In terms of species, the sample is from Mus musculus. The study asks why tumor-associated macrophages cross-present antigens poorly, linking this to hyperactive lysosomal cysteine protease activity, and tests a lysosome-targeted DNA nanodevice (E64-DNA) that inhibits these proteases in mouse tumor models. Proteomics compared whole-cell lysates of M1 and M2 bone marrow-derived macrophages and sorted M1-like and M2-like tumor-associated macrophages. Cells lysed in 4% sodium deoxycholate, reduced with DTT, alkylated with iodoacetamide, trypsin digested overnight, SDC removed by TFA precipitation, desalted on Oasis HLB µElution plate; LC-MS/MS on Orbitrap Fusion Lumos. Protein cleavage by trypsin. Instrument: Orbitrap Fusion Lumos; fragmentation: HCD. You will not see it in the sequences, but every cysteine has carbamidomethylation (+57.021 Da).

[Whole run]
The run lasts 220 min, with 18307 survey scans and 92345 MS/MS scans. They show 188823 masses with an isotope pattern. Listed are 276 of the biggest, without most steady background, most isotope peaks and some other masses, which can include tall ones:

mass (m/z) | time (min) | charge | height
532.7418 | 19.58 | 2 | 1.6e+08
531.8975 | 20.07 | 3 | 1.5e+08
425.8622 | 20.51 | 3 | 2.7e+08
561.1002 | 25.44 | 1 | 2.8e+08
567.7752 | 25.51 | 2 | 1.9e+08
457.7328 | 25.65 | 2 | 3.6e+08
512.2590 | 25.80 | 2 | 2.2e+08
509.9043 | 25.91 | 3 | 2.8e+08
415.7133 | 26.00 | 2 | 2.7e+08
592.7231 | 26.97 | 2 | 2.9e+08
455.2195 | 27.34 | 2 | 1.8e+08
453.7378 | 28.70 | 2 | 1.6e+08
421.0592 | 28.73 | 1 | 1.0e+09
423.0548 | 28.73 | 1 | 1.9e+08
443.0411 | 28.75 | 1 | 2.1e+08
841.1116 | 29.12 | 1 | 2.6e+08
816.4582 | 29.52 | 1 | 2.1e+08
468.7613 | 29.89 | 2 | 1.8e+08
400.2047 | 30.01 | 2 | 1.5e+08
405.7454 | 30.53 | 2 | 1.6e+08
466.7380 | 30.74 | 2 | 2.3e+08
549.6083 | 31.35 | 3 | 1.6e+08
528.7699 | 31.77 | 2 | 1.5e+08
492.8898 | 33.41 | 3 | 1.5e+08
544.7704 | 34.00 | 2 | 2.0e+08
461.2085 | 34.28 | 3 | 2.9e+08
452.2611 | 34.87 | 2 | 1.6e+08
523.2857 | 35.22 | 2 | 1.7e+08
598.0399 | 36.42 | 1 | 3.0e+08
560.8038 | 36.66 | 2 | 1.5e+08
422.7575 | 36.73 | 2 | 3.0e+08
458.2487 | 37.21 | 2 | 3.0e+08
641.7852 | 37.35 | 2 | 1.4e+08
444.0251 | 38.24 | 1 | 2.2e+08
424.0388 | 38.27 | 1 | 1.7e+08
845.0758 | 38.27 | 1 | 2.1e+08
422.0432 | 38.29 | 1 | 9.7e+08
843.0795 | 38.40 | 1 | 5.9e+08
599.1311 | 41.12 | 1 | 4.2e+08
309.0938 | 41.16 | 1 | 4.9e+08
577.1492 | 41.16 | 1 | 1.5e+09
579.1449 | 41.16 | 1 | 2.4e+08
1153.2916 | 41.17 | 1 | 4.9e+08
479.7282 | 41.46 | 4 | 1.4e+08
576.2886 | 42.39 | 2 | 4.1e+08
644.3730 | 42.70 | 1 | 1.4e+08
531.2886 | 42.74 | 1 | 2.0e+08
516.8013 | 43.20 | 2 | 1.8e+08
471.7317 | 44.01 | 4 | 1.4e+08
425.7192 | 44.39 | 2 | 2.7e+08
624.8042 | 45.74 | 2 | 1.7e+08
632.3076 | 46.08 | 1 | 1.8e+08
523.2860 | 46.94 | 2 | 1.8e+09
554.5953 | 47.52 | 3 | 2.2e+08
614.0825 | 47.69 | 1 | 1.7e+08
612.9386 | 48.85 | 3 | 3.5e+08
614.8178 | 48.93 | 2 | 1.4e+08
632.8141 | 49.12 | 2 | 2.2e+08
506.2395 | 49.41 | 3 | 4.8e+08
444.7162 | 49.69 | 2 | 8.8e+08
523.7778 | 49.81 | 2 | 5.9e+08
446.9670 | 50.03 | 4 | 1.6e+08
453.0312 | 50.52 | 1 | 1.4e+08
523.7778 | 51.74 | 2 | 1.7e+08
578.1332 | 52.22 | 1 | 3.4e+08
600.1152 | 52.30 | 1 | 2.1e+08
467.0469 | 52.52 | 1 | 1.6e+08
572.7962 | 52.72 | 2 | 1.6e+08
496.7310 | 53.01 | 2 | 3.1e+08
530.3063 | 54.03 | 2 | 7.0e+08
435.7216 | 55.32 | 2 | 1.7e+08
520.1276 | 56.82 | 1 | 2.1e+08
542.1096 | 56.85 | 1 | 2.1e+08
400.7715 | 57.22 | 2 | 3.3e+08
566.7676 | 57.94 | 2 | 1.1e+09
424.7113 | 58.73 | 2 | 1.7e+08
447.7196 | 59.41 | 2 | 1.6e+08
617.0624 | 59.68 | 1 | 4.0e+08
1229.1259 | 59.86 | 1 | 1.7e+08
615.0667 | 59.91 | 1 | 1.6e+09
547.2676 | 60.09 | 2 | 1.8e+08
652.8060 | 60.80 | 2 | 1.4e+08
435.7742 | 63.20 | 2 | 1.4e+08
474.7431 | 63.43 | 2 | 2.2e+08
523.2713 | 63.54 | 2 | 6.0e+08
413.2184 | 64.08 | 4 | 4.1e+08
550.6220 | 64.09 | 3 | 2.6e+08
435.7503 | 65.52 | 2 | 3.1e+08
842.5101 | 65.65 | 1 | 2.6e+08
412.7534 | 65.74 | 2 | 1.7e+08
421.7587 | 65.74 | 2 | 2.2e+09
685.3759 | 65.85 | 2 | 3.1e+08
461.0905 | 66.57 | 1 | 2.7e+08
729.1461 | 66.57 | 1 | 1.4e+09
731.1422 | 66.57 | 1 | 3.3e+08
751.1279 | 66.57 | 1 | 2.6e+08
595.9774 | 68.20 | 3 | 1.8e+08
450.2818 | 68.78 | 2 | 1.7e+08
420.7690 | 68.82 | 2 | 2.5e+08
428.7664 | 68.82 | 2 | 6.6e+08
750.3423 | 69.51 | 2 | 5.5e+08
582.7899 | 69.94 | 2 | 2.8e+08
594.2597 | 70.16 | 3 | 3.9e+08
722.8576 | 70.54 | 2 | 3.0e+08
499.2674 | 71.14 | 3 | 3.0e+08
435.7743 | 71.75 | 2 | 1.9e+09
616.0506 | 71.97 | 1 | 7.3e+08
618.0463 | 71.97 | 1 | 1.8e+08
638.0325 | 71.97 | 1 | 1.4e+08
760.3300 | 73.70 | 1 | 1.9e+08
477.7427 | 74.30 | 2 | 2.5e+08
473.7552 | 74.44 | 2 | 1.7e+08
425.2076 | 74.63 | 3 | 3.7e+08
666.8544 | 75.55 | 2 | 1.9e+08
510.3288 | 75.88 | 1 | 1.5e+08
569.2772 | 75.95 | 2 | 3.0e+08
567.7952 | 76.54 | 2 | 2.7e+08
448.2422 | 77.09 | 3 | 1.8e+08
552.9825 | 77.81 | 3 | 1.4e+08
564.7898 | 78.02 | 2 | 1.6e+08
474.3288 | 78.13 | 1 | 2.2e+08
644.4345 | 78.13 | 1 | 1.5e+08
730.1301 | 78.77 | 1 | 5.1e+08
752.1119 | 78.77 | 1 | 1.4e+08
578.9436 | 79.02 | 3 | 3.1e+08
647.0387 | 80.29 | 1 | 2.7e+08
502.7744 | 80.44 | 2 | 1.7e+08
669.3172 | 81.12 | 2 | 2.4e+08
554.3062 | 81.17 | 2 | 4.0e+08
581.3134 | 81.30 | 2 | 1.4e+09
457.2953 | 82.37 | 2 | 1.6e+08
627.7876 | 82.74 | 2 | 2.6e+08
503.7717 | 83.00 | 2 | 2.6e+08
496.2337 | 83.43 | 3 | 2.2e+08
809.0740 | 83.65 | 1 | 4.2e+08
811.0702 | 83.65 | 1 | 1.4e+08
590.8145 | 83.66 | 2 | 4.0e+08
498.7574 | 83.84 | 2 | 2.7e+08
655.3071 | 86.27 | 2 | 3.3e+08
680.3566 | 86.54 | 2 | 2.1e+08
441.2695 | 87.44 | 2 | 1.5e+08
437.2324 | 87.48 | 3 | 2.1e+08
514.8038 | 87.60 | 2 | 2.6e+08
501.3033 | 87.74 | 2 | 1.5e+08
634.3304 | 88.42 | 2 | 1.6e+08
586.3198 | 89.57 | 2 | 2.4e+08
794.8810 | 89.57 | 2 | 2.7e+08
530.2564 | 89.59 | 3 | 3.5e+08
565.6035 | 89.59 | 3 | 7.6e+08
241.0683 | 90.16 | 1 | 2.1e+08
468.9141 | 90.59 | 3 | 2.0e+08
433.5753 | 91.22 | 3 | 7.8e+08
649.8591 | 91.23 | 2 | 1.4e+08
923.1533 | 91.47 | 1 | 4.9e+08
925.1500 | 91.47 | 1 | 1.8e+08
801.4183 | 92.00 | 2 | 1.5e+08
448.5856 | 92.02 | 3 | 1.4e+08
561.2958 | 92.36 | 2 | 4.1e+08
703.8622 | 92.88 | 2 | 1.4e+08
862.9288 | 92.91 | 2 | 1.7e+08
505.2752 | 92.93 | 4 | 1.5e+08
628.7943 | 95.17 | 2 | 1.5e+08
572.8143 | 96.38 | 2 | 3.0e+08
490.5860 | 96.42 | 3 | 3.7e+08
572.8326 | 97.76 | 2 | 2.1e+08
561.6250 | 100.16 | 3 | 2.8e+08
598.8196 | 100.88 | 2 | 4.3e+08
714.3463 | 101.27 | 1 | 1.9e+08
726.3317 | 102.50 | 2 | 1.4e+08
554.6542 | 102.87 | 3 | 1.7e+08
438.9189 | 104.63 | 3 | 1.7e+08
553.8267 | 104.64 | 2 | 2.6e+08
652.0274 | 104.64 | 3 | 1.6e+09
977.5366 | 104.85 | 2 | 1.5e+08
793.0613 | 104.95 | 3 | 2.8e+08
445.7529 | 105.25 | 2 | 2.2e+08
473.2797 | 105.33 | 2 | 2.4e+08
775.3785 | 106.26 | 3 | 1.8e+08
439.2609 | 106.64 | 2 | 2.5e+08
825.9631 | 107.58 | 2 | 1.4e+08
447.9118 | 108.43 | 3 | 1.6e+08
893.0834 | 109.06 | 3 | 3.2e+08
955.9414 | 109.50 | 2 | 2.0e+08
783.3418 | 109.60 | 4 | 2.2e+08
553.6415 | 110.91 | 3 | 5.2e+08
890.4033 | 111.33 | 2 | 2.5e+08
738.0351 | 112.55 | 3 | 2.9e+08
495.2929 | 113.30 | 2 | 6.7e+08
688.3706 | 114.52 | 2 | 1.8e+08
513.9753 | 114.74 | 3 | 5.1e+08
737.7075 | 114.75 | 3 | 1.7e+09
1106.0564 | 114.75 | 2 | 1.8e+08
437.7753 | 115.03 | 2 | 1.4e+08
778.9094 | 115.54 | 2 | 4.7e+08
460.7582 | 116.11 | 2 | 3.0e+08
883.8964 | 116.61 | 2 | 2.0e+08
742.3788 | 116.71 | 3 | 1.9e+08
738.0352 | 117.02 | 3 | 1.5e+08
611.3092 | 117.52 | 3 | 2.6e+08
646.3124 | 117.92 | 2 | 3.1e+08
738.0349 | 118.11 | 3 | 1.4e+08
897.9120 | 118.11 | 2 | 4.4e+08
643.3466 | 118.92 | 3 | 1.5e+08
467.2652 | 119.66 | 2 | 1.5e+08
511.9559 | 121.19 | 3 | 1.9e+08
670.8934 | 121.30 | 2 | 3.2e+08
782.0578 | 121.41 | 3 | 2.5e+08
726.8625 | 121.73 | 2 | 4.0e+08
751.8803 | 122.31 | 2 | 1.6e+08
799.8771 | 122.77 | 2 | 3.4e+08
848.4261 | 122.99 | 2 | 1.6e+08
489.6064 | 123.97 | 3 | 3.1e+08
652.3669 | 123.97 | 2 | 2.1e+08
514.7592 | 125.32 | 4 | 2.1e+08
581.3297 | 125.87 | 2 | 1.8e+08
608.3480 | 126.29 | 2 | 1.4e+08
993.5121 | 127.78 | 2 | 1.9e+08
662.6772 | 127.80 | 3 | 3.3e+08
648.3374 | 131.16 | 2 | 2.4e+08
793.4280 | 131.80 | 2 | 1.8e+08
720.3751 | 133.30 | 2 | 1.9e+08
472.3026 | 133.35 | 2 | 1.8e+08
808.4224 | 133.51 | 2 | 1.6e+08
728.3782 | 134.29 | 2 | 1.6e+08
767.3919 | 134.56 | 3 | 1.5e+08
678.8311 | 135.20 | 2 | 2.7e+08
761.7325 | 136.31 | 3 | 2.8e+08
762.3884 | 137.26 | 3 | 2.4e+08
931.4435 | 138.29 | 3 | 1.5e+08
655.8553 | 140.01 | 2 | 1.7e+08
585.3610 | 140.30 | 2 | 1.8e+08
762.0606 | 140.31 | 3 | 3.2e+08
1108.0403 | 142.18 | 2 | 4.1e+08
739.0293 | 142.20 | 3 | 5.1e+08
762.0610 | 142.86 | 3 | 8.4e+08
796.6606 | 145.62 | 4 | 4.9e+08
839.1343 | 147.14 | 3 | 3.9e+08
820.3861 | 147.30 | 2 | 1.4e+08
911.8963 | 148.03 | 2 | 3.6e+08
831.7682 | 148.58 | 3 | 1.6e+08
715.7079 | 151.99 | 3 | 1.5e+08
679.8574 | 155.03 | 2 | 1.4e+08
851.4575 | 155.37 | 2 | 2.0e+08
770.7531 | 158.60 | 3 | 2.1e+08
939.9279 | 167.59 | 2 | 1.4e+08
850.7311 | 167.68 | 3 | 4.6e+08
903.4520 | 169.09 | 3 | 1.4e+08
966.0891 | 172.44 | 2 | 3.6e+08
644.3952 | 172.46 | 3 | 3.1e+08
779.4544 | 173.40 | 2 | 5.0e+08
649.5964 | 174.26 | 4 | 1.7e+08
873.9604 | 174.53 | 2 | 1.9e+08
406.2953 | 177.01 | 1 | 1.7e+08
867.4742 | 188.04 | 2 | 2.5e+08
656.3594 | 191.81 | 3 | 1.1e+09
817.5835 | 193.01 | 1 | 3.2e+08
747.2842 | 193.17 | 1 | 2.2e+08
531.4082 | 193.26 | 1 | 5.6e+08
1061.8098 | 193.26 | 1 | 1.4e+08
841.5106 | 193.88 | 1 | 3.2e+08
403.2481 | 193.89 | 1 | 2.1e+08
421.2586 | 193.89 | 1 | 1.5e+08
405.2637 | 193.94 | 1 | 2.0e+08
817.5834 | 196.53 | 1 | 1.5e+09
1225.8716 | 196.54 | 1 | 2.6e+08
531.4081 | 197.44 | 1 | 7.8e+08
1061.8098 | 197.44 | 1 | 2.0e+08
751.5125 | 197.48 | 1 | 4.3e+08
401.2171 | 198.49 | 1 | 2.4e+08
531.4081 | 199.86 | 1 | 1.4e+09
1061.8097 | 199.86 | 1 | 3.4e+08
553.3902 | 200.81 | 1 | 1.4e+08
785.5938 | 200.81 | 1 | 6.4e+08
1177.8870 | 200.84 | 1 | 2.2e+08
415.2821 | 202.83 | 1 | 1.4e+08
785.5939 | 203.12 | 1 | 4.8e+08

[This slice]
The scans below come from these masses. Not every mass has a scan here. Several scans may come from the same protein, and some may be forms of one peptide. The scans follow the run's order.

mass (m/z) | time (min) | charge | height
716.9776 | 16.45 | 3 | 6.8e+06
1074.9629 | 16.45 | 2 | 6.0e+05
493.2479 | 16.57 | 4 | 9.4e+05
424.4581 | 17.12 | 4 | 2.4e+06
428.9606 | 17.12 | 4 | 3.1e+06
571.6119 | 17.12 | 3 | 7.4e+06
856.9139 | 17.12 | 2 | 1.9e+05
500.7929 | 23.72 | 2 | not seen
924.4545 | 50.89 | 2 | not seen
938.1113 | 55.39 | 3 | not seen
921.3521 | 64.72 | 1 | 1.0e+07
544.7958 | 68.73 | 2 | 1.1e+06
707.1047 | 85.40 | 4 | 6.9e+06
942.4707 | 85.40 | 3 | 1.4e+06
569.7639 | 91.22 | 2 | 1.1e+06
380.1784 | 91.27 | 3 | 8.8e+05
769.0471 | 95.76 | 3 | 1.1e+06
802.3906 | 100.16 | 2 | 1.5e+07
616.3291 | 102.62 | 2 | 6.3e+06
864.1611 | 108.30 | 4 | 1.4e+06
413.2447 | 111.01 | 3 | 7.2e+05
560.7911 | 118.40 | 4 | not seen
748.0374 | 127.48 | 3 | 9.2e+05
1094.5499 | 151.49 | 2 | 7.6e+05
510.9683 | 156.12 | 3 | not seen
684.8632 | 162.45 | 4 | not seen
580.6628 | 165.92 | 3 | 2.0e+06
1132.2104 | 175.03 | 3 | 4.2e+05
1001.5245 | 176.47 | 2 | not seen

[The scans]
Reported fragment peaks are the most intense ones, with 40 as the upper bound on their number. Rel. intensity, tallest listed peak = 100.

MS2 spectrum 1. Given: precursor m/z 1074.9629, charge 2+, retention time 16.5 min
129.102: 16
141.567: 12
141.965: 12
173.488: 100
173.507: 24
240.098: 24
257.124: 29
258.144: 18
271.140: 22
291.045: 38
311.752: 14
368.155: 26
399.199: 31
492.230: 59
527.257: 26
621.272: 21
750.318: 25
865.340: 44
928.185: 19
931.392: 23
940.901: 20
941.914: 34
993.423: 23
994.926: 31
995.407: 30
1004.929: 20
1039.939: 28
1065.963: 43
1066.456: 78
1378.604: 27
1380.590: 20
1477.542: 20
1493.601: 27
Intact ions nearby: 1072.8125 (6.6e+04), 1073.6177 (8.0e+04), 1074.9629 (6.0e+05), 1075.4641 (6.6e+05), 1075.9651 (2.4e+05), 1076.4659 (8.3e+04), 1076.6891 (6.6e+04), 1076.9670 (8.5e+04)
Fragment assignments: 492.230 is y4, 621.272 is y5 +E, 750.318 is y6 +E, 865.340 is y7 +D, 1378.604 is y11, 271.140 is b3 +AAQ, 399.199 is b4 +Q, 527.257 is b5 +Q, 129.102 is y1-H2O, 258.144 is y2-H2O, 931.392 is y15-NH3++, 994.926 is y16-H2O++, 995.407 is y16-NH3++, 1065.963 is precursor-H2O++, 1066.456 is precursor-NH3++, 257.124 is internal QQ
Match: AAQQQEDQEQKDEESEEK [confident, 99%]
Protein: Immunoglobulin-binding protein 1 (Igbp1, Q61249)

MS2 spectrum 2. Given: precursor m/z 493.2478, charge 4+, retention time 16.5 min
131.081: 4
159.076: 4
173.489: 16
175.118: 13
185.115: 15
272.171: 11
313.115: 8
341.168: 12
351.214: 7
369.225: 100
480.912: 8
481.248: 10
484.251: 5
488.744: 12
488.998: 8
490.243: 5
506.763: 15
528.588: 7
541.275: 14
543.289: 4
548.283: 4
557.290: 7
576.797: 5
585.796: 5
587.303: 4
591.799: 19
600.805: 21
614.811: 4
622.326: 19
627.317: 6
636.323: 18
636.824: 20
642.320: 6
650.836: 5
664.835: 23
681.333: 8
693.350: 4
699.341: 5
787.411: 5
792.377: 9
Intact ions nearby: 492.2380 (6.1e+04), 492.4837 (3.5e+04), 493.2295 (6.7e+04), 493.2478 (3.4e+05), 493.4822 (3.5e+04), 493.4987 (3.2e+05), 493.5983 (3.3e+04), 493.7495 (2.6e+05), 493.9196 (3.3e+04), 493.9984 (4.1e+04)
Fragment assignments: 175.118 is y1 +R, 272.171 is y2 +P, 369.225 is y3 +P, 185.115 is y3++, 484.251 is y4 +D, 541.275 is y5 +G, 642.320 is y6 +T, 699.341 is y7 +G, 506.763 is b8++, 557.290 is b9++ +T, 600.805 is b10++ +S, 636.323 is b11++ +A, 664.835 is b12++ +G, 351.214 is y3-H2O, 681.333 is y7-H2O, 341.168 is y7-H2O++, 548.283 is b9-H2O++, 591.799 is b10-H2O++, 627.317 is b11-H2O++, 792.377 is b15-H2O++, 488.744 is precursor-H2O++++, 488.998 is precursor-NH3++++, 131.081 is internal SA-CO, 159.076 is internal SA, 636.824 is b11++ isotope
Match: TRRPKEEDTSAGTGDPPR [confident, 99%]
Protein: Ubiquitin carboxyl-terminal hydrolase 5 (Usp5, P56399)

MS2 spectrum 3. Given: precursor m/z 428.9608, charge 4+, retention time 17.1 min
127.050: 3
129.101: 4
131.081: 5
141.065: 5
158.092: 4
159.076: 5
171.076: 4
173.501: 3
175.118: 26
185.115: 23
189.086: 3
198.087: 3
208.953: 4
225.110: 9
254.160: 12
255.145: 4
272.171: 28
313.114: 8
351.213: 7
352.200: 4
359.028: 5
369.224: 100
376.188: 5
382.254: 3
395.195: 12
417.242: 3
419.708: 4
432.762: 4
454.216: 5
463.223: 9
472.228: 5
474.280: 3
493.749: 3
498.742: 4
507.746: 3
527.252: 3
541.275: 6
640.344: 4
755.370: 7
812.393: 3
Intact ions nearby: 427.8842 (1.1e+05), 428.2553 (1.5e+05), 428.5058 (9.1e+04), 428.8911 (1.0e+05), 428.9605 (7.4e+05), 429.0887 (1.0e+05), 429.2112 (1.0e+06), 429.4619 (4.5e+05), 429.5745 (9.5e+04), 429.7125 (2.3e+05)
Against scan 2, the neutral mass is about 257.15 Da lighter. Shared peaks include scan 2's y1, y2, y3, y3++ and y5. Shifted by that mass, divided by the ion's charge: scan 2's b10++ to 472.228 (b8++ here), b11++ to 507.746 (b9++ here).
Fragment assignments: 175.118 is y1 +R, 272.171 is y2 +P, 369.224 is y3 +P, 185.115 is y3++, 541.275 is y5 +GD, 254.160 is b2 +RP, 382.254 is b3 +K, 640.344 is b5 +EE, 755.370 is b6 +D, 472.228 is b8++ +TS, 507.746 is b9++ +A, 158.092 is y1-NH3, 255.145 is y2-NH3, 351.213 is y3-H2O, 352.200 is y3-NH3, 419.708 is b7-H2O++, 463.223 is b8-H2O++, 498.742 is b9-H2O++, 527.252 is b10-H2O++, 131.081 is internal SA-CO, 141.065 is internal SA-H2O, 159.076 is internal SA, 171.076 is internal TS-H2O, 189.086 is internal TS
Match: RPKEEDTSAGTGDPPR [confident, 99%]
Protein: Ubiquitin carboxyl-terminal hydrolase 5 (Usp5, P56399)

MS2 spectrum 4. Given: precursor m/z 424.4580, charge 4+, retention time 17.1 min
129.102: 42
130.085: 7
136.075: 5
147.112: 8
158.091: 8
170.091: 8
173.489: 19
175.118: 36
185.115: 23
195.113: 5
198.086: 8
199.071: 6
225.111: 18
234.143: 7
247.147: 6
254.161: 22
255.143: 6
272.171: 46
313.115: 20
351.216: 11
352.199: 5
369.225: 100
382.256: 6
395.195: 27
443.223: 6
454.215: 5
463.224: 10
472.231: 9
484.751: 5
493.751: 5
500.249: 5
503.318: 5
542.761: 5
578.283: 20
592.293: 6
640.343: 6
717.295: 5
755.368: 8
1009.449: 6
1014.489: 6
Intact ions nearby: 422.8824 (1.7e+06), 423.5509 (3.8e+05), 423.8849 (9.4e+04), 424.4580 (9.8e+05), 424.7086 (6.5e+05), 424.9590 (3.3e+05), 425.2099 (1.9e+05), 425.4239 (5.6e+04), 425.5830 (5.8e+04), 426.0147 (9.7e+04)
Fragment assignments: 175.118 is y1 +R, 272.171 is y2 +P, 369.225 is y3 +P, 185.115 is y3++, 254.161 is b2 +RP, 382.256 is b3 +K, 640.343 is b5 +EE, 755.368 is b6 +D, 472.231 is b8++ +TS, 1014.489 is b9 +A, 158.091 is y1-NH3, 255.143 is y2-NH3, 351.216 is y3-H2O, 352.199 is y3-NH3, 225.111 is y4-NH3++, 247.147 is b4-H2O++, 463.224 is b8-H2O++, 195.113 is internal PP, 313.115 is internal GTGD(-h2o)
Match: RPKEEDTSAGTGD(-h2o)PPR [possible, 40%] or RPKEEDTSAGT(-h2o)GDPPR [unlikely, 25%] or RPKEEDT(-h2o)SAGTGDPPR [unlikely, 15%] or RPKEEDTS(-h2o)AGTGDPPR [unlikely, 5%]
Same sequence; the site is what is uncertain.
Protein: Ubiquitin carboxyl-terminal hydrolase 5 (Usp5, P56399)

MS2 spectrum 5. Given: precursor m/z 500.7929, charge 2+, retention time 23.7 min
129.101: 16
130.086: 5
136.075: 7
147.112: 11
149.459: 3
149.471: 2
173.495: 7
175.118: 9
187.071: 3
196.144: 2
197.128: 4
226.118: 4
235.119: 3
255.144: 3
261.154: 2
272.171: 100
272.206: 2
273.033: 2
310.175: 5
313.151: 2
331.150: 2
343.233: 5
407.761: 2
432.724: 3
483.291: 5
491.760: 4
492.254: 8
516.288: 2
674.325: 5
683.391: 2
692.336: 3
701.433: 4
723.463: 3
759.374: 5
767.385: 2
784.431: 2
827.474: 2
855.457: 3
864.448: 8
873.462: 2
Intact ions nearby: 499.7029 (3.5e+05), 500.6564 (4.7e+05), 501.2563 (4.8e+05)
Fragment assignments: 147.112 is y1 +K, 261.154 is y2 +N, 701.433 is y6, 407.761 is y7++ +I, 187.071 is b2 +GE, 129.101 is y1-H2O, 130.086 is y1-NH3
Match: GEINKVVNK [probable, 90%]
Protein: RuvB-like 1 (Ruvbl1, P60122)

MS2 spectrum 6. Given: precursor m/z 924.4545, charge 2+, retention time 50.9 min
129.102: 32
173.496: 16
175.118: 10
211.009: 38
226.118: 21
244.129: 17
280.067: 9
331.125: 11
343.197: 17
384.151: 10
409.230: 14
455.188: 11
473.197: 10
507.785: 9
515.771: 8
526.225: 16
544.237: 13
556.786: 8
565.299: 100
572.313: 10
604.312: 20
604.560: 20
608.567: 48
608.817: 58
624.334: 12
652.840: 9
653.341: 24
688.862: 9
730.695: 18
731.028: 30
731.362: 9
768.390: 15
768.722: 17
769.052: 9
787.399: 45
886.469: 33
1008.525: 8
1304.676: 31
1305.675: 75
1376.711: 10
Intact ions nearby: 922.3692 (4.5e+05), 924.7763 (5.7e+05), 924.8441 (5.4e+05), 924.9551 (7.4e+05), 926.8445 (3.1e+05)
Fragment assignments: 175.118 is y1 +R, 409.230 is y3 +PH, 1008.525 is y9, 604.312 is y12++ +GAA, 1304.676 is y13 +P, 652.840 is y13++, 331.125 is b4, 473.197 is b6 +AA, 544.237 is b7 +A, 384.151 is b5-H2O, 455.188 is b6-H2O, 526.225 is b7-H2O
Match: TGGDAAAPGAAGTQAELPHR [probable, 90%]
Protein: Protein ERGIC-53 (Lman1, Q9D0F3)

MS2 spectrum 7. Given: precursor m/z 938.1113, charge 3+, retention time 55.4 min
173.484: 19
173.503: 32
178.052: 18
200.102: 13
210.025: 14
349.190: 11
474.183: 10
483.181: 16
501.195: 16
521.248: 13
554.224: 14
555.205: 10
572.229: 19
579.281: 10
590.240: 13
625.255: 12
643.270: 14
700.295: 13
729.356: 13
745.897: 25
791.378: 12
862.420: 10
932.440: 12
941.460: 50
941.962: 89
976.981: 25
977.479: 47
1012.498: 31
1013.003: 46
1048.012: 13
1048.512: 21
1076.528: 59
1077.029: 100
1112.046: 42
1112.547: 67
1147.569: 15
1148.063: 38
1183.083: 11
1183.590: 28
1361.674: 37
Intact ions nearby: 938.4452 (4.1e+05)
Fragment assignments: 349.190 is y3 +AMK, 579.281 is y5 +TE, 1361.674 is y14, 941.460 is y19++, 976.981 is y20++ +A, 1012.498 is y21++ +A, 1048.012 is y22++ +A, 1076.528 is y23++ +G, 1112.046 is y24++ +A, 1147.569 is y25++ +A, 1183.083 is y26++ +A, 590.240 is b7, 501.195 is b6-H2O, 572.229 is b7-H2O, 643.270 is b8-H2O, 700.295 is b9-H2O, 932.440 is precursor-NH3+++, 200.102 is internal AAG, 521.248 is internal PASQH, 941.962 is y19++ isotope, 977.479 is y20++ isotope, 1013.003 is y21++ isotope, 1048.512 is y22++ isotope, 1077.029 is y23++ isotope, 1112.547 is y24++ isotope, 1148.063 is y25++ isotope, 1183.590 is y26++ isotope
Match: SSGSEAAAGAAAPASQHPATGTGAVQTEAMK [probable, 90%]
Protein: Caprin-1 (Caprin1, Q60865)

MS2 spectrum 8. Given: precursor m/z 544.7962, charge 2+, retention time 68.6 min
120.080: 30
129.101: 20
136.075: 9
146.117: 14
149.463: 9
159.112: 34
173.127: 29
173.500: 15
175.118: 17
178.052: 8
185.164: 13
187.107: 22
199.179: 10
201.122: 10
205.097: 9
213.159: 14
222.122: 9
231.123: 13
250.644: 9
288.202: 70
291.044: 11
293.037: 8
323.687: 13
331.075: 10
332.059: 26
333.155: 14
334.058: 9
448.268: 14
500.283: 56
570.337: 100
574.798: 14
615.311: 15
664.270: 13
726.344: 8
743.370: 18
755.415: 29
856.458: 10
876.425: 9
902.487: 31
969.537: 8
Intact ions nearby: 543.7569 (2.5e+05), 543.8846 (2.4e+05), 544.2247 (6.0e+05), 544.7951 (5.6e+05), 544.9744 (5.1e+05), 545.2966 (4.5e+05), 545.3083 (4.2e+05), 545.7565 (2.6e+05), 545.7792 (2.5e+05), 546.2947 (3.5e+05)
Fragment assignments: 175.118 is y1 +R, 570.337 is y6, 755.415 is y8 +GQ, 902.487 is y9 +F, 187.107 is b2 +SV, 159.112 is a2, 333.155 is internal FGQ, 120.080 is immonium F
Match: SVFGQPAAVGR [probable, 90%]
Protein: Torsin-4A (Tor4a, Q8BH02)
Probably mixed in: TVKHPTLLQDPDLR/3 at m/z 544.97, with 201.122 is b2, 288.202 is y2, 500.283 is y4, 615.311 is y5, 743.370 is y6, 969.537 is y8

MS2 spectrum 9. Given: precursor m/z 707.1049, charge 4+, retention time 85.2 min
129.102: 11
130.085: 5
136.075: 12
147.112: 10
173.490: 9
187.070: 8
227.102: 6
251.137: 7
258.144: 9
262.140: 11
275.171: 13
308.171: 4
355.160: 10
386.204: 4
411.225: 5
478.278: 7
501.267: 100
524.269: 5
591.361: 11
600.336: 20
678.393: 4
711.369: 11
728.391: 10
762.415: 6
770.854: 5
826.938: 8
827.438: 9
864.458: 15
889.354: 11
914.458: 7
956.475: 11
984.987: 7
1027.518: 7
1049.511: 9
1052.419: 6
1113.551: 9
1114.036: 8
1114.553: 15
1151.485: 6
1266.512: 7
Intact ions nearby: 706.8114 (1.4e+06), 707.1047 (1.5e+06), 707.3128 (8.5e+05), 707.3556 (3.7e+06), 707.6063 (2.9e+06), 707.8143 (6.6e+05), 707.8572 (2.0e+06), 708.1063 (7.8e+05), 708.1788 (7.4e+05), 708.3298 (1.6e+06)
Fragment assignments: 147.112 is y1 +K, 275.171 is y2 +Q, 501.267 is y4 +PE, 251.137 is y4++, 600.336 is y5 +V, 728.391 is y6 +Q, 914.458 is y8 +GE, 308.171 is b3 +LGH, 478.278 is b5 +GL, 591.361 is b6 +L, 678.393 is b7 +S, 864.458 is b9 +GE, 1027.518 is b10 +Y, 1114.553 is b11 +S, 762.415 is b15++, 826.938 is b16++ +E, 956.475 is b19++ +SGD, 984.987 is b20++ +G, 1049.511 is b21++ +E, 129.102 is y1-H2O, 130.085 is y1-NH3, 258.144 is y2-NH3, 386.204 is y3-H2O, 711.369 is y6-NH3, 187.070 is internal GE, 227.102 is internal PE, 355.160 is internal PEQ, 411.225 is internal PALE, 136.075 is immonium Y, 827.438 is b16++ isotope
Match: LGHGLLSGEYSKPALESGDGEQVPEQK [confident, 99%]
Protein: Ubiquitin carboxyl-terminal hydrolase 5 (Usp5, P56399)

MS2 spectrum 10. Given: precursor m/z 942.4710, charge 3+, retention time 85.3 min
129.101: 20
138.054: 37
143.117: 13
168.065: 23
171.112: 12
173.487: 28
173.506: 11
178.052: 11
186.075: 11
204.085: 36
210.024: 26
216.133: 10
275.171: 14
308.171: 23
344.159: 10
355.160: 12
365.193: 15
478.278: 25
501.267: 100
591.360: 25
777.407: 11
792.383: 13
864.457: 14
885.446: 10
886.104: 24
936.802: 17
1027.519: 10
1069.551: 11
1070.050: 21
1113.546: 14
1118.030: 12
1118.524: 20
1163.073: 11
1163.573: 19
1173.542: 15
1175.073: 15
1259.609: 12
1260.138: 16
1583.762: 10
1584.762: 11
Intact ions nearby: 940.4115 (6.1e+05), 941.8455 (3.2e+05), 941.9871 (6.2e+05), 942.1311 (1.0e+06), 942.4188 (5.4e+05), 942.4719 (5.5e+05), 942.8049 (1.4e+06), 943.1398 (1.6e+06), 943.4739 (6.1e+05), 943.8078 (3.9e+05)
Same neutral mass as scan 9, at another charge and at about the same time. Shared peaks include scan 9's b3, b5, b6, b9, b10, y2 and y4.
Fragment assignments: 275.171 is y2 +QK, 501.267 is y4 +PE, 1173.542 is y11, 1583.762 is y15, 792.383 is y15++, 1118.030 is y21++, 1259.609 is y24++ +GLL, 171.112 is b2 +LG, 308.171 is b3 +H, 365.193 is b4 +G, 478.278 is b5 +L, 591.360 is b6 +L, 864.457 is b9 +SGE, 1027.519 is b10 +Y, 1113.546 is b22++, 1163.073 is b23++ +V, 129.101 is y1-H2O, 143.117 is a2, 936.802 is precursor-NH3+++, 216.133 is internal SK, 355.160 is internal PEQ, 1118.524 is y21++ isotope, 1163.573 is b23++ isotope, 1584.762 is y15 isotope
Match: LGHGLLSGEYSKPALESGDGEQVPEQK [probable, 90%]
Protein: Ubiquitin carboxyl-terminal hydrolase 5 (Usp5, P56399)

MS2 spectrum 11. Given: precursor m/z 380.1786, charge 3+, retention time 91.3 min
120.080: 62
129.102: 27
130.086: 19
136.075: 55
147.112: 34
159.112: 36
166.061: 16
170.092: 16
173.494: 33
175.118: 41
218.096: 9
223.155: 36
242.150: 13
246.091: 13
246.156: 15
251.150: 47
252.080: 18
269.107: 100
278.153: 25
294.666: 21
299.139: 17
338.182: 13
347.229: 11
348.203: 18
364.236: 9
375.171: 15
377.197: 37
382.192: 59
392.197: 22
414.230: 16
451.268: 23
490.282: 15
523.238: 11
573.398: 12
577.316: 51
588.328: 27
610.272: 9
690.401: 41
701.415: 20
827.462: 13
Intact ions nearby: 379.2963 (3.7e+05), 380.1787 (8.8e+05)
Fragment assignments: 147.112 is y1 +K, 278.153 is y2 +M, 392.197 is y3 +N, 523.238 is y4 +M, 610.272 is y5 +S, 269.107 is b2 +MH, 382.192 is b3 +I, 129.102 is y1-H2O, 130.086 is y1-NH3, 375.171 is y3-NH3, 120.080 is immonium F
Match: MHIFSMNMK [confident, 99%]
Protein: SUMO-activating enzyme subunit 2 (Uba2, Q9Z1F9)
Probably mixed in: TPLHLSIMAR/3 at m/z 380.22, with 175.118 is y1, 246.156 is y2, 377.197 is y3, 490.282 is y4, 577.316 is y5, 690.401 is y6, 827.462 is y7

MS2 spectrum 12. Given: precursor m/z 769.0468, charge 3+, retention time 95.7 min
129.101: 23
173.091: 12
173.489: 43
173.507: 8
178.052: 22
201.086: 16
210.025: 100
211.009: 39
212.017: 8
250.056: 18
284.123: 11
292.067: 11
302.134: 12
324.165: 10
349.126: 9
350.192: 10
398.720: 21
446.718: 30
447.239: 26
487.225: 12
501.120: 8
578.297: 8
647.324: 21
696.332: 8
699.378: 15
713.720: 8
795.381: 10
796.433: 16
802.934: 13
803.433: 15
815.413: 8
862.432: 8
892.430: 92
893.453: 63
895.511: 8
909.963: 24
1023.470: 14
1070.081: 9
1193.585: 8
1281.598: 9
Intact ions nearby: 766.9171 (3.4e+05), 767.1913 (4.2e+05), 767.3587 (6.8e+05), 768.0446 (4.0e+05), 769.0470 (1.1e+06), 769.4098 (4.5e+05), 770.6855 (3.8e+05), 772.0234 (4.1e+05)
Fragment assignments: 795.381 is y6, 892.430 is y7 +P, 446.718 is y7++, 1023.470 is y8 +M, 1193.585 is y10 +GL, 909.963 is y16++, 201.086 is b2 +AE, 302.134 is b3 +T, 696.332 is y12-NH3++, 284.123 is b3-H2O, 173.091 is a2
Match: AETANPVTLQSGLMPPEHQER [probable, 90%]
Protein: Membrane-spanning 4-domains, subfamily A, member 4A (Ms4a4a, A0A087WRT7)

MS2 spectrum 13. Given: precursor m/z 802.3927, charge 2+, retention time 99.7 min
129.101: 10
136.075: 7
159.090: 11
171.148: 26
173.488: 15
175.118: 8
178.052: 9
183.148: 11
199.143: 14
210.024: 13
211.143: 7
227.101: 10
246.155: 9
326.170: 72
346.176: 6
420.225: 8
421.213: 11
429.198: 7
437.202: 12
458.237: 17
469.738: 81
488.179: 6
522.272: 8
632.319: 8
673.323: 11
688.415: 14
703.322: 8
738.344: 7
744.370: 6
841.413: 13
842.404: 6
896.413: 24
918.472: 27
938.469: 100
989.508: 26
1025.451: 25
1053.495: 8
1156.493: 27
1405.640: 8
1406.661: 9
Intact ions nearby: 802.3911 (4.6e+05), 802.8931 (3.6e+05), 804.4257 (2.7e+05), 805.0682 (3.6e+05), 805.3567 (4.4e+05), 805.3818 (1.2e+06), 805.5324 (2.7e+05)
Fragment assignments: 688.415 is y6, 918.472 is y8 +N(deam)D, 989.508 is y9 +A, 1405.640 is y12 +DDW, 703.322 is y12++, 199.143 is b2 +VV, 429.198 is b4 +DD, 129.101 is y1-H2O, 171.148 is a2, 488.179 is internal DDWA, 159.090 is immonium W
Match: VVDDWAN(deam)DGWGLKK [likely, 80%]
Protein: Calnexin (Canx, P35564), if the peptide is right

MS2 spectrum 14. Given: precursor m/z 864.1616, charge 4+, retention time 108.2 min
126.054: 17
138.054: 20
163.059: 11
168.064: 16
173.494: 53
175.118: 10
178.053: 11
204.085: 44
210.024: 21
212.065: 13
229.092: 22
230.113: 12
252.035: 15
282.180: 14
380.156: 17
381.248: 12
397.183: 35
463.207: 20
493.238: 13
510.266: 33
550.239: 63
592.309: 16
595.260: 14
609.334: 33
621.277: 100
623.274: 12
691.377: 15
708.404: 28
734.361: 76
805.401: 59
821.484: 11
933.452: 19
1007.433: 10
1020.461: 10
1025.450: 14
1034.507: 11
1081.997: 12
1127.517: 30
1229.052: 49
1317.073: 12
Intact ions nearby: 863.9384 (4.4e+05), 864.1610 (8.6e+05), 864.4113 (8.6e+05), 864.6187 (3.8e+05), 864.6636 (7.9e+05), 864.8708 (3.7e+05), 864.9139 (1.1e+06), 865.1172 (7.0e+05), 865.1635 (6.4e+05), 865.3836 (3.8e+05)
Fragment assignments: 175.118 is y1 +R, 463.207 is y3 +CQ, 550.239 is y4 +S, 621.277 is y5 +A, 734.361 is y6 +L, 805.401 is y7 +A, 933.452 is y8 +Q, 1034.507 is y9 +T, 1317.073 is y24++, 229.092 is b2 +NN, 397.183 is b4 +PA, 510.266 is b5 +I, 609.334 is b6 +V, 708.404 is b7 +V, 821.484 is b8 +I, 212.065 is b2-NH3, 380.156 is b4-NH3, 493.238 is b5-NH3, 592.309 is b6-NH3, 691.377 is b7-NH3, 230.113 is internal TQ, 282.180 is internal PAI, 381.248 is internal PAIV
Match: NNPAIVVIGNNGQINYDHQN(deam)DGATQALASCQR [unlikely, 35%] or NNPAIVVIGNN(deam)GQINYDHQNDGATQALASCQR [unlikely, 30%] or NNPAIVVIGNNGQIN(deam)YDHQNDGATQALASCQR [unlikely, 20%] or NNPAIVVIGN(deam)NGQINYDHQNDGATQALASCQR [unlikely, 5%]
Same sequence; the site is what is uncertain.
Protein: Protein ERGIC-53 (Lman1, Q9D0F3)

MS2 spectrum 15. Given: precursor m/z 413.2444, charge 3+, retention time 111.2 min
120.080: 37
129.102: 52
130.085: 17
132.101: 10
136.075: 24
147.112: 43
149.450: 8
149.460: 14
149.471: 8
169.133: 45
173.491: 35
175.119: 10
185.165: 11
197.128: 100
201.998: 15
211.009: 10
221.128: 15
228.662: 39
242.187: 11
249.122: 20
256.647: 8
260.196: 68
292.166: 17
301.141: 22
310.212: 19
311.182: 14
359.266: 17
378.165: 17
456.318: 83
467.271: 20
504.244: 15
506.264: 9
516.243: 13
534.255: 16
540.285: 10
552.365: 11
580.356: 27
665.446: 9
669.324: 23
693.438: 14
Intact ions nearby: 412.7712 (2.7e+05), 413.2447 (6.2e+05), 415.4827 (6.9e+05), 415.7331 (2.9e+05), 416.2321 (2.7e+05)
Fragment assignments: 147.112 is y1 +K, 260.196 is y2 +I, 359.266 is y3 +V, 456.318 is y4 +P, 228.662 is y4++, 292.166 is b2 +YK, 540.285 is b4 +TF, 669.324 is b5 +E, 129.102 is y1-H2O, 130.085 is y1-NH3, 242.187 is y2-H2O, 552.365 is y5-NH3, 169.133 is internal PV-CO, 197.128 is internal PV, 221.128 is internal TF-CO, 249.122 is internal TF, 310.212 is internal IPV, 378.165 is internal TFE, 506.264 is internal KTFE, 120.080 is immonium F, 136.075 is immonium Y
Match: YKTFEIPVIK [confident, 99%]
Protein: Antiviral innate immune response receptor RIG-I (Rigi, Q6Q899)

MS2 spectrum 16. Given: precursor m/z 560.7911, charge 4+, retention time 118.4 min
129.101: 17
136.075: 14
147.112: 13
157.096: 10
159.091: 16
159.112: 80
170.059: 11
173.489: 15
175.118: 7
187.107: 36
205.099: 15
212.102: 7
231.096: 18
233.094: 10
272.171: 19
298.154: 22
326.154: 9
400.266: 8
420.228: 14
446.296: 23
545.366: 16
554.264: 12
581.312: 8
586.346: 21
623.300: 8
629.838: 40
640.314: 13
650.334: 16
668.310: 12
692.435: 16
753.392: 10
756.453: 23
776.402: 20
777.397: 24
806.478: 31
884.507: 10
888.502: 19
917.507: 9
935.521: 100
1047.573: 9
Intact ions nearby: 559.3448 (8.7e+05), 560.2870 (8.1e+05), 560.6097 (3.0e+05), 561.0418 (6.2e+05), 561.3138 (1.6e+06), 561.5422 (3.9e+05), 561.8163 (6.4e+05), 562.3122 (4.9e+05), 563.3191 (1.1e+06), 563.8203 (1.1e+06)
Fragment assignments: 175.118 is y1 +R, 272.171 is y2 +P, 400.266 is y3 +K, 586.346 is y4 +W, 756.453 is y6 +GI, 884.507 is y7 +Q, 1047.573 is y8 +Y, 581.312 is y9++ +N, 629.838 is y10++ +P, 420.228 is y10+++, 298.154 is b2-NH3, 623.300 is b5-NH3, 326.154 is internal PPM, 554.264 is internal PPMID, 668.310 is internal PPMIDN, 136.075 is immonium Y, 159.091 is immonium W
Match: WKPPMIDNPNYQGIWKPR [confident, 99%]
Protein: Calnexin (Canx, P35564)

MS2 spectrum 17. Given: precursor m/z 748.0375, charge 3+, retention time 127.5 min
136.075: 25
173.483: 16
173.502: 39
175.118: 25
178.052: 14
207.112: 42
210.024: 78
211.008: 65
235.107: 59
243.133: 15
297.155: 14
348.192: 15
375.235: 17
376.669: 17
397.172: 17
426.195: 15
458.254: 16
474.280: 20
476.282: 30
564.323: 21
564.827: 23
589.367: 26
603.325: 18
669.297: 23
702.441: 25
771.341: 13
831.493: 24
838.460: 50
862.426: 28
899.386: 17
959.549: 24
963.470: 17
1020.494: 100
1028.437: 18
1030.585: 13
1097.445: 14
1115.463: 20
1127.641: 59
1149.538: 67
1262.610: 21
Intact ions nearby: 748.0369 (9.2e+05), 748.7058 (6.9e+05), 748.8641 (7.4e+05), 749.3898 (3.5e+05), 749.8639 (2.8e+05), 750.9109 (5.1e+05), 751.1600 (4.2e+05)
Fragment assignments: 175.118 is y1 +R, 375.235 is y3 +SL, 476.282 is y4 +T, 589.367 is y5 +L, 702.441 is y6 +L, 831.493 is y7 +E, 959.549 is y8 +Q, 1030.585 is y9 +A, 1127.641 is y10 +P, 564.323 is y10++, 669.297 is b7, 899.386 is b9 +TE, 1028.437 is b10 +E, 1115.463 is b11 +S, 376.669 is b8-H2O++, 1097.445 is b11-H2O, 297.155 is internal PAQ, 426.195 is internal PAQE, 564.827 is y10++ isotope
Match: HSAGSTQTEESPAQELLTSLR [confident, 99%]
Protein: Torsin-4A (Tor4a, Q8BH02)
Probably mixed in: AYLEGTCVEWLR/2 at m/z 748.86, with 235.107 is b2, 348.192 is b3, 474.280 is y3, 603.325 is y4, 862.426 is y6, 963.470 is y7, 1020.494 is y8, 1149.538 is y9

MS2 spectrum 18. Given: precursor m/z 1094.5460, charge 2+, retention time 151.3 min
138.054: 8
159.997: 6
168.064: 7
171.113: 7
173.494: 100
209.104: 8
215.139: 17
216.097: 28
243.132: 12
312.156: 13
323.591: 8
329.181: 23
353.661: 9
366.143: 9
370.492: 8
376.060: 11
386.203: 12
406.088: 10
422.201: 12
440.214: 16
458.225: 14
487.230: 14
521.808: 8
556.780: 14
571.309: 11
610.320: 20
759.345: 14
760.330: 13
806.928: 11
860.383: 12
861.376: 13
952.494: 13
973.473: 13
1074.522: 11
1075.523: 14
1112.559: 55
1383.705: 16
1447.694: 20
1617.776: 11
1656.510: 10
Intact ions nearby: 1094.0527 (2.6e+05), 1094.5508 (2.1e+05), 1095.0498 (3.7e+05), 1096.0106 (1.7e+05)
Fragment assignments: no assignments
Match: none found
A peptide near this m/z would explain some peaks: EISQLGISGDITLTSANHAM(ox)I/2 at m/z 1094.05, with 243.132 is b2, 458.225 is b4, 487.230 is y4, 571.309 is b5, 759.345 is y7, 973.473 is y9, 1074.522 is y10

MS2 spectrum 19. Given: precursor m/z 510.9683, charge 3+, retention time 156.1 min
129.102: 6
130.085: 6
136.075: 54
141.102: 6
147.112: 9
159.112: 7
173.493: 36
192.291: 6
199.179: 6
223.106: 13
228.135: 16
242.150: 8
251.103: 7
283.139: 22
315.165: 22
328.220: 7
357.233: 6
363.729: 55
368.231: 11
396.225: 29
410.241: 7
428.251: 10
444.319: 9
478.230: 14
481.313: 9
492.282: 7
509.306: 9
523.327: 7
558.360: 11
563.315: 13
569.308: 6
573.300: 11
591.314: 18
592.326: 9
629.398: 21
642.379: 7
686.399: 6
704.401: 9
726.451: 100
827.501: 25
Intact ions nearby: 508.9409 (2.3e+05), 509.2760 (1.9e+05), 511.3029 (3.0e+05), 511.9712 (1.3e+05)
Fragment assignments: 147.112 is y1 +K, 444.319 is y4 +LLA, 558.360 is y5 +N, 629.398 is y6 +A, 726.451 is y7 +P, 363.729 is y7++, 827.501 is y8 +T, 251.103 is b2 +YS, 478.230 is b4 +VQ, 591.314 is b5 +L, 704.401 is b6 +L, 129.102 is y1-H2O, 130.085 is y1-NH3, 573.300 is b5-H2O, 223.106 is a2, 563.315 is a5, 228.135 is internal VQ, 242.150 is internal QL, 283.139 is internal PAN, 315.165 is internal SVQ, 328.220 is internal LLT, 396.225 is internal PANL, 428.251 is internal SVQL, 509.306 is internal PANLL, 136.075 is immonium Y
Match: YSVQLLTPANLLAK [confident, 99%]
Protein: RuvB-like 1 (Ruvbl1, P60122)

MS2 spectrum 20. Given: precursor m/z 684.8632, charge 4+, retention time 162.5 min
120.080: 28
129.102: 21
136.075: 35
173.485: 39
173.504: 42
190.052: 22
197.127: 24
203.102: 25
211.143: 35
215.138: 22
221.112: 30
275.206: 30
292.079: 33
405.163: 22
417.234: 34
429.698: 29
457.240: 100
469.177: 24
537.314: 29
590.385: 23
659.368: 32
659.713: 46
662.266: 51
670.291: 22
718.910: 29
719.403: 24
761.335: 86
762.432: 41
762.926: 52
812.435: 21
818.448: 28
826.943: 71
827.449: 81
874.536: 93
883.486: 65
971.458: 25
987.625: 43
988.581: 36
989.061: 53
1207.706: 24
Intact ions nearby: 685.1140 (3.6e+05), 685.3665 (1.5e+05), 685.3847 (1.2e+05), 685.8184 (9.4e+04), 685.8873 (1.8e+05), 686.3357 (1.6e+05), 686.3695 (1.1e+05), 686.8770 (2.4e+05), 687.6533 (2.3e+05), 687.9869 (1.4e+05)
Fragment assignments: 275.206 is y2 +KK, 590.385 is y5 +TTI, 874.536 is y8 +GQV, 987.625 is y9 +L, 1207.706 is y11 +GY, 718.910 is y14++ +GTA, 762.432 is y15++ +S, 826.943 is y16++ +E, 883.486 is y17++ +I, 659.368 is y19+++ +PL, 292.079 is b2 +MC, 405.163 is b3 +L, 662.266 is b6 +AAD, 761.335 is b7 +V, 971.458 is b9 +PL, 129.102 is y1-H2O, 818.448 is y16-NH3++, 197.127 is internal VP, 203.102 is internal TT, 211.143 is internal PL, 215.138 is internal TI, 136.075 is immonium Y, 827.449 is y16++ isotope
Match: MCLAADVPLIESGTAGYLGQVTTIKK [confident, 99%]
Protein: SUMO-activating enzyme subunit 2 (Uba2, Q9Z1F9)

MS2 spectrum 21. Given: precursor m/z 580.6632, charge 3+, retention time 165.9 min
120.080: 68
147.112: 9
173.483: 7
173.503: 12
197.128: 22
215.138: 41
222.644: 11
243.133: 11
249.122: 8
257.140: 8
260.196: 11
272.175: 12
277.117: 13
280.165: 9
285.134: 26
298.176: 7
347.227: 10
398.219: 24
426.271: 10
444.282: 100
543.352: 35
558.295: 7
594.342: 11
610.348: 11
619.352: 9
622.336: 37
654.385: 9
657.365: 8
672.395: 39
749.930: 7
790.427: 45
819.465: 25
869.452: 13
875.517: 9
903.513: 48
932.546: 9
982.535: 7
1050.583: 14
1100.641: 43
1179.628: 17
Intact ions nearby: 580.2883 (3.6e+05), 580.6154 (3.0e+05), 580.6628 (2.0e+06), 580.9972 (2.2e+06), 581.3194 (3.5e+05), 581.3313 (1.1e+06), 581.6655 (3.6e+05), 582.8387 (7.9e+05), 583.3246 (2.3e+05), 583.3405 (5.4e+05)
Fragment assignments: 147.112 is y1 +K, 260.196 is y2 +L, 347.227 is y3 +S, 444.282 is y4 +P, 222.644 is y4++, 543.352 is y5 +V, 272.175 is y5++, 672.395 is y6 +E, 819.465 is y7 +F, 932.546 is y8 +L, 1100.641 is y10 +PA, 619.352 is y11++ +H, 243.133 is b2 +EL, 426.271 is y4-H2O, 654.385 is y6-H2O, 610.348 is y11-H2O++, 622.336 is b5-H2O, 790.427 is b7-H2O, 903.513 is b8-H2O, 1050.583 is b9-H2O, 1179.628 is b10-H2O, 215.138 is a2, 197.128 is internal VP, 249.122 is internal FE-CO, 257.140 is internal FH-CO, 277.117 is internal FE, 280.165 is internal PSL-H2O, 285.134 is internal FH, 298.176 is internal PSL, 398.219 is internal LFH, 558.295 is internal PALFE, 657.365 is internal PALFEV, 120.080 is immonium F
Match: ELLFHPALFEVPSLK [confident, 99%]
Protein: Nuclear receptor-binding protein (Nrbp1, Q99J45)

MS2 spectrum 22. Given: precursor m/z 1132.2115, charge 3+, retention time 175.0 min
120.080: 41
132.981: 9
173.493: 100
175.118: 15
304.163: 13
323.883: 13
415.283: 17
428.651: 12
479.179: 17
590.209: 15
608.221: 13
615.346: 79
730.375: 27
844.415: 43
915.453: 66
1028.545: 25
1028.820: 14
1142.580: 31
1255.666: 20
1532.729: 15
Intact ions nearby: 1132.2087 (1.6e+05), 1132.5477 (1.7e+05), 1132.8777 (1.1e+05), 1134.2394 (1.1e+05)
Fragment assignments: 175.118 is y1 +R, 304.163 is y2 +E, 615.346 is y5 +PTI, 730.375 is y6 +D, 844.415 is y7 +N, 915.453 is y8 +A, 1028.545 is y9 +L, 1142.580 is y10 +N, 1255.666 is y11 +L, 479.179 is internal SDFE, 120.080 is immonium F
Match: FFKSDFEQNGTM(ox)GNVCLFLNLANDPTIER with an M+1 precursor [likely, 70%] or FFKSDFEQN(deam)GTM(ox)GNVCLFLNLANDPTIER [unlikely, 15%]
The extra dalton could be deamidation or an isotope peak.
Protein: V-type proton ATPase subunit B, kidney isoform (Atp6v1b1, Q91YH6)

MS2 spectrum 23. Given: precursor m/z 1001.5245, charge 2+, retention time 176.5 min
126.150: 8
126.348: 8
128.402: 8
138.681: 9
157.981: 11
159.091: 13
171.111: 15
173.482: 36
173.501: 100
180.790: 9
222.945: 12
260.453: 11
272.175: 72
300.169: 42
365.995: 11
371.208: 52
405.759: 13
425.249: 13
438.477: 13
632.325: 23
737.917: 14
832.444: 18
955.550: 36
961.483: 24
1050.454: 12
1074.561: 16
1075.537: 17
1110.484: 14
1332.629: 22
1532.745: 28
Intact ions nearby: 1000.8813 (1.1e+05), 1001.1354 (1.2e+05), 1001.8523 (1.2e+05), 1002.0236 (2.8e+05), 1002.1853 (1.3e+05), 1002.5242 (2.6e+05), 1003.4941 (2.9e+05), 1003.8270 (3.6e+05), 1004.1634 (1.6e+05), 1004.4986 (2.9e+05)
Fragment assignments: 632.325 is y5, 832.444 is y7 +SI, 961.483 is y8 +E, 1074.561 is y9 +L, 1332.629 is y11 +EE, 1532.745 is y13 +SL, 300.169 is b2 +WI, 371.208 is b3 +A, 272.175 is a2, 171.111 is internal AV, 159.091 is immonium W
Match: WIAVSLEELESIDQEIK [confident, 99%]
Protein: Immunoglobulin-binding protein 1 (Igbp1, Q61249)

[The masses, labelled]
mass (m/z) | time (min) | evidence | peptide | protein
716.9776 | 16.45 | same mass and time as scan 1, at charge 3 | AAQQQEDQEQKDEESEEK | Igbp1
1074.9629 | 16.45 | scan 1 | AAQQQEDQEQKDEESEEK | Igbp1
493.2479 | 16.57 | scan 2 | TRRPKEEDTSAGTGDPPR | Usp5
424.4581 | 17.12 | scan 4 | RPKEEDTSAGTGD(-h2o)PPR (site uncertain) | Usp5
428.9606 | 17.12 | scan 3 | RPKEEDTSAGTGDPPR | Usp5
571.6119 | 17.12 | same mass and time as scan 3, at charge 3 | RPKEEDTSAGTGDPPR | Usp5
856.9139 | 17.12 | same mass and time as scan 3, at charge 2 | RPKEEDTSAGTGDPPR | Usp5
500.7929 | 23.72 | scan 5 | GEINKVVNK | Ruvbl1
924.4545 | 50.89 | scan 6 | TGGDAAAPGAAGTQAELPHR | Lman1
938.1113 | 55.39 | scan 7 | SSGSEAAAGAAAPASQHPATGTGAVQTEAMK | Caprin1
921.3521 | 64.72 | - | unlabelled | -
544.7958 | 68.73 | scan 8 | SVFGQPAAVGR | Tor4a
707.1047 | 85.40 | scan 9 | LGHGLLSGEYSKPALESGDGEQVPEQK | Usp5
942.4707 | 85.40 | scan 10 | LGHGLLSGEYSKPALESGDGEQVPEQK | Usp5
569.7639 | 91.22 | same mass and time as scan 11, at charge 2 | MHIFSMNMK | Uba2
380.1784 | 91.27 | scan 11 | MHIFSMNMK | Uba2
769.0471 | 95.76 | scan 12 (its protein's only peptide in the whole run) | AETANPVTLQSGLMPPEHQER | Ms4a4a (rests on one peptide)
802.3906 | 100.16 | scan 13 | VVDDWAN(deam)DGWGLKK (uncertain) | Canx, if the peptide is right
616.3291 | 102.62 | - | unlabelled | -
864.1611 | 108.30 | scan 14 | NNPAIVVIGNNGQINYDHQN(deam)DGATQALASCQR (site uncertain) | Lman1
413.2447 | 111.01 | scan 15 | YKTFEIPVIK | Rigi
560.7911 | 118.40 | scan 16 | WKPPMIDNPNYQGIWKPR | Canx
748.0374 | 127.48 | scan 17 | HSAGSTQTEESPAQELLTSLR | Tor4a
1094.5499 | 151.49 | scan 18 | unlabelled | -
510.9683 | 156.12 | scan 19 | YSVQLLTPANLLAK | Ruvbl1
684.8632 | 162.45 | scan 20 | MCLAADVPLIESGTAGYLGQVTTIKK | Uba2
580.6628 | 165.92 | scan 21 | ELLFHPALFEVPSLK | Nrbp1
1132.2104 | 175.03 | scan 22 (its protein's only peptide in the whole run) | FFKSDFEQNGTM(ox)GNVCLFLNLANDPTIER with an M+1 precursor (uncertain) | Atp6v1b1 (rests on one peptide)
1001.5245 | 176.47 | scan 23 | WIAVSLEELESIDQEIK | Igbp1

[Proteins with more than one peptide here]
- Scans 1 and 23: 2 peptides of Immunoglobulin-binding protein 1 (Igbp1, Q61249). These scans cover residues 201-217 and 297-314 of its 340 residues.
- Scans 2, 3, 4, 9 and 10: 3 peptides of Ubiquitin carboxyl-terminal hydrolase 5 (Usp5, P56399). These scans cover residues 76-93 and 380-406 of its 858 residues.
- Scans 5 and 19: 2 peptides of RuvB-like 1 (Ruvbl1, P60122). These scans cover residues 277-285 and 405-418 of its 456 residues.
- Scans 6 and 14: 2 peptides of Protein ERGIC-53 (Lman1, Q9D0F3). These scans cover residues 33-52 and 169-200 of its 517 residues.
- Scans 8 and 17: 2 peptides of Torsin-4A (Tor4a, Q8BH02). These scans cover residues 155-165 and 319-339 of its 426 residues.
- Scans 11 and 20: 2 peptides of SUMO-activating enzyme subunit 2 (Uba2, Q9Z1F9). These scans cover residues 128-153 and 361-369 of its 638 residues.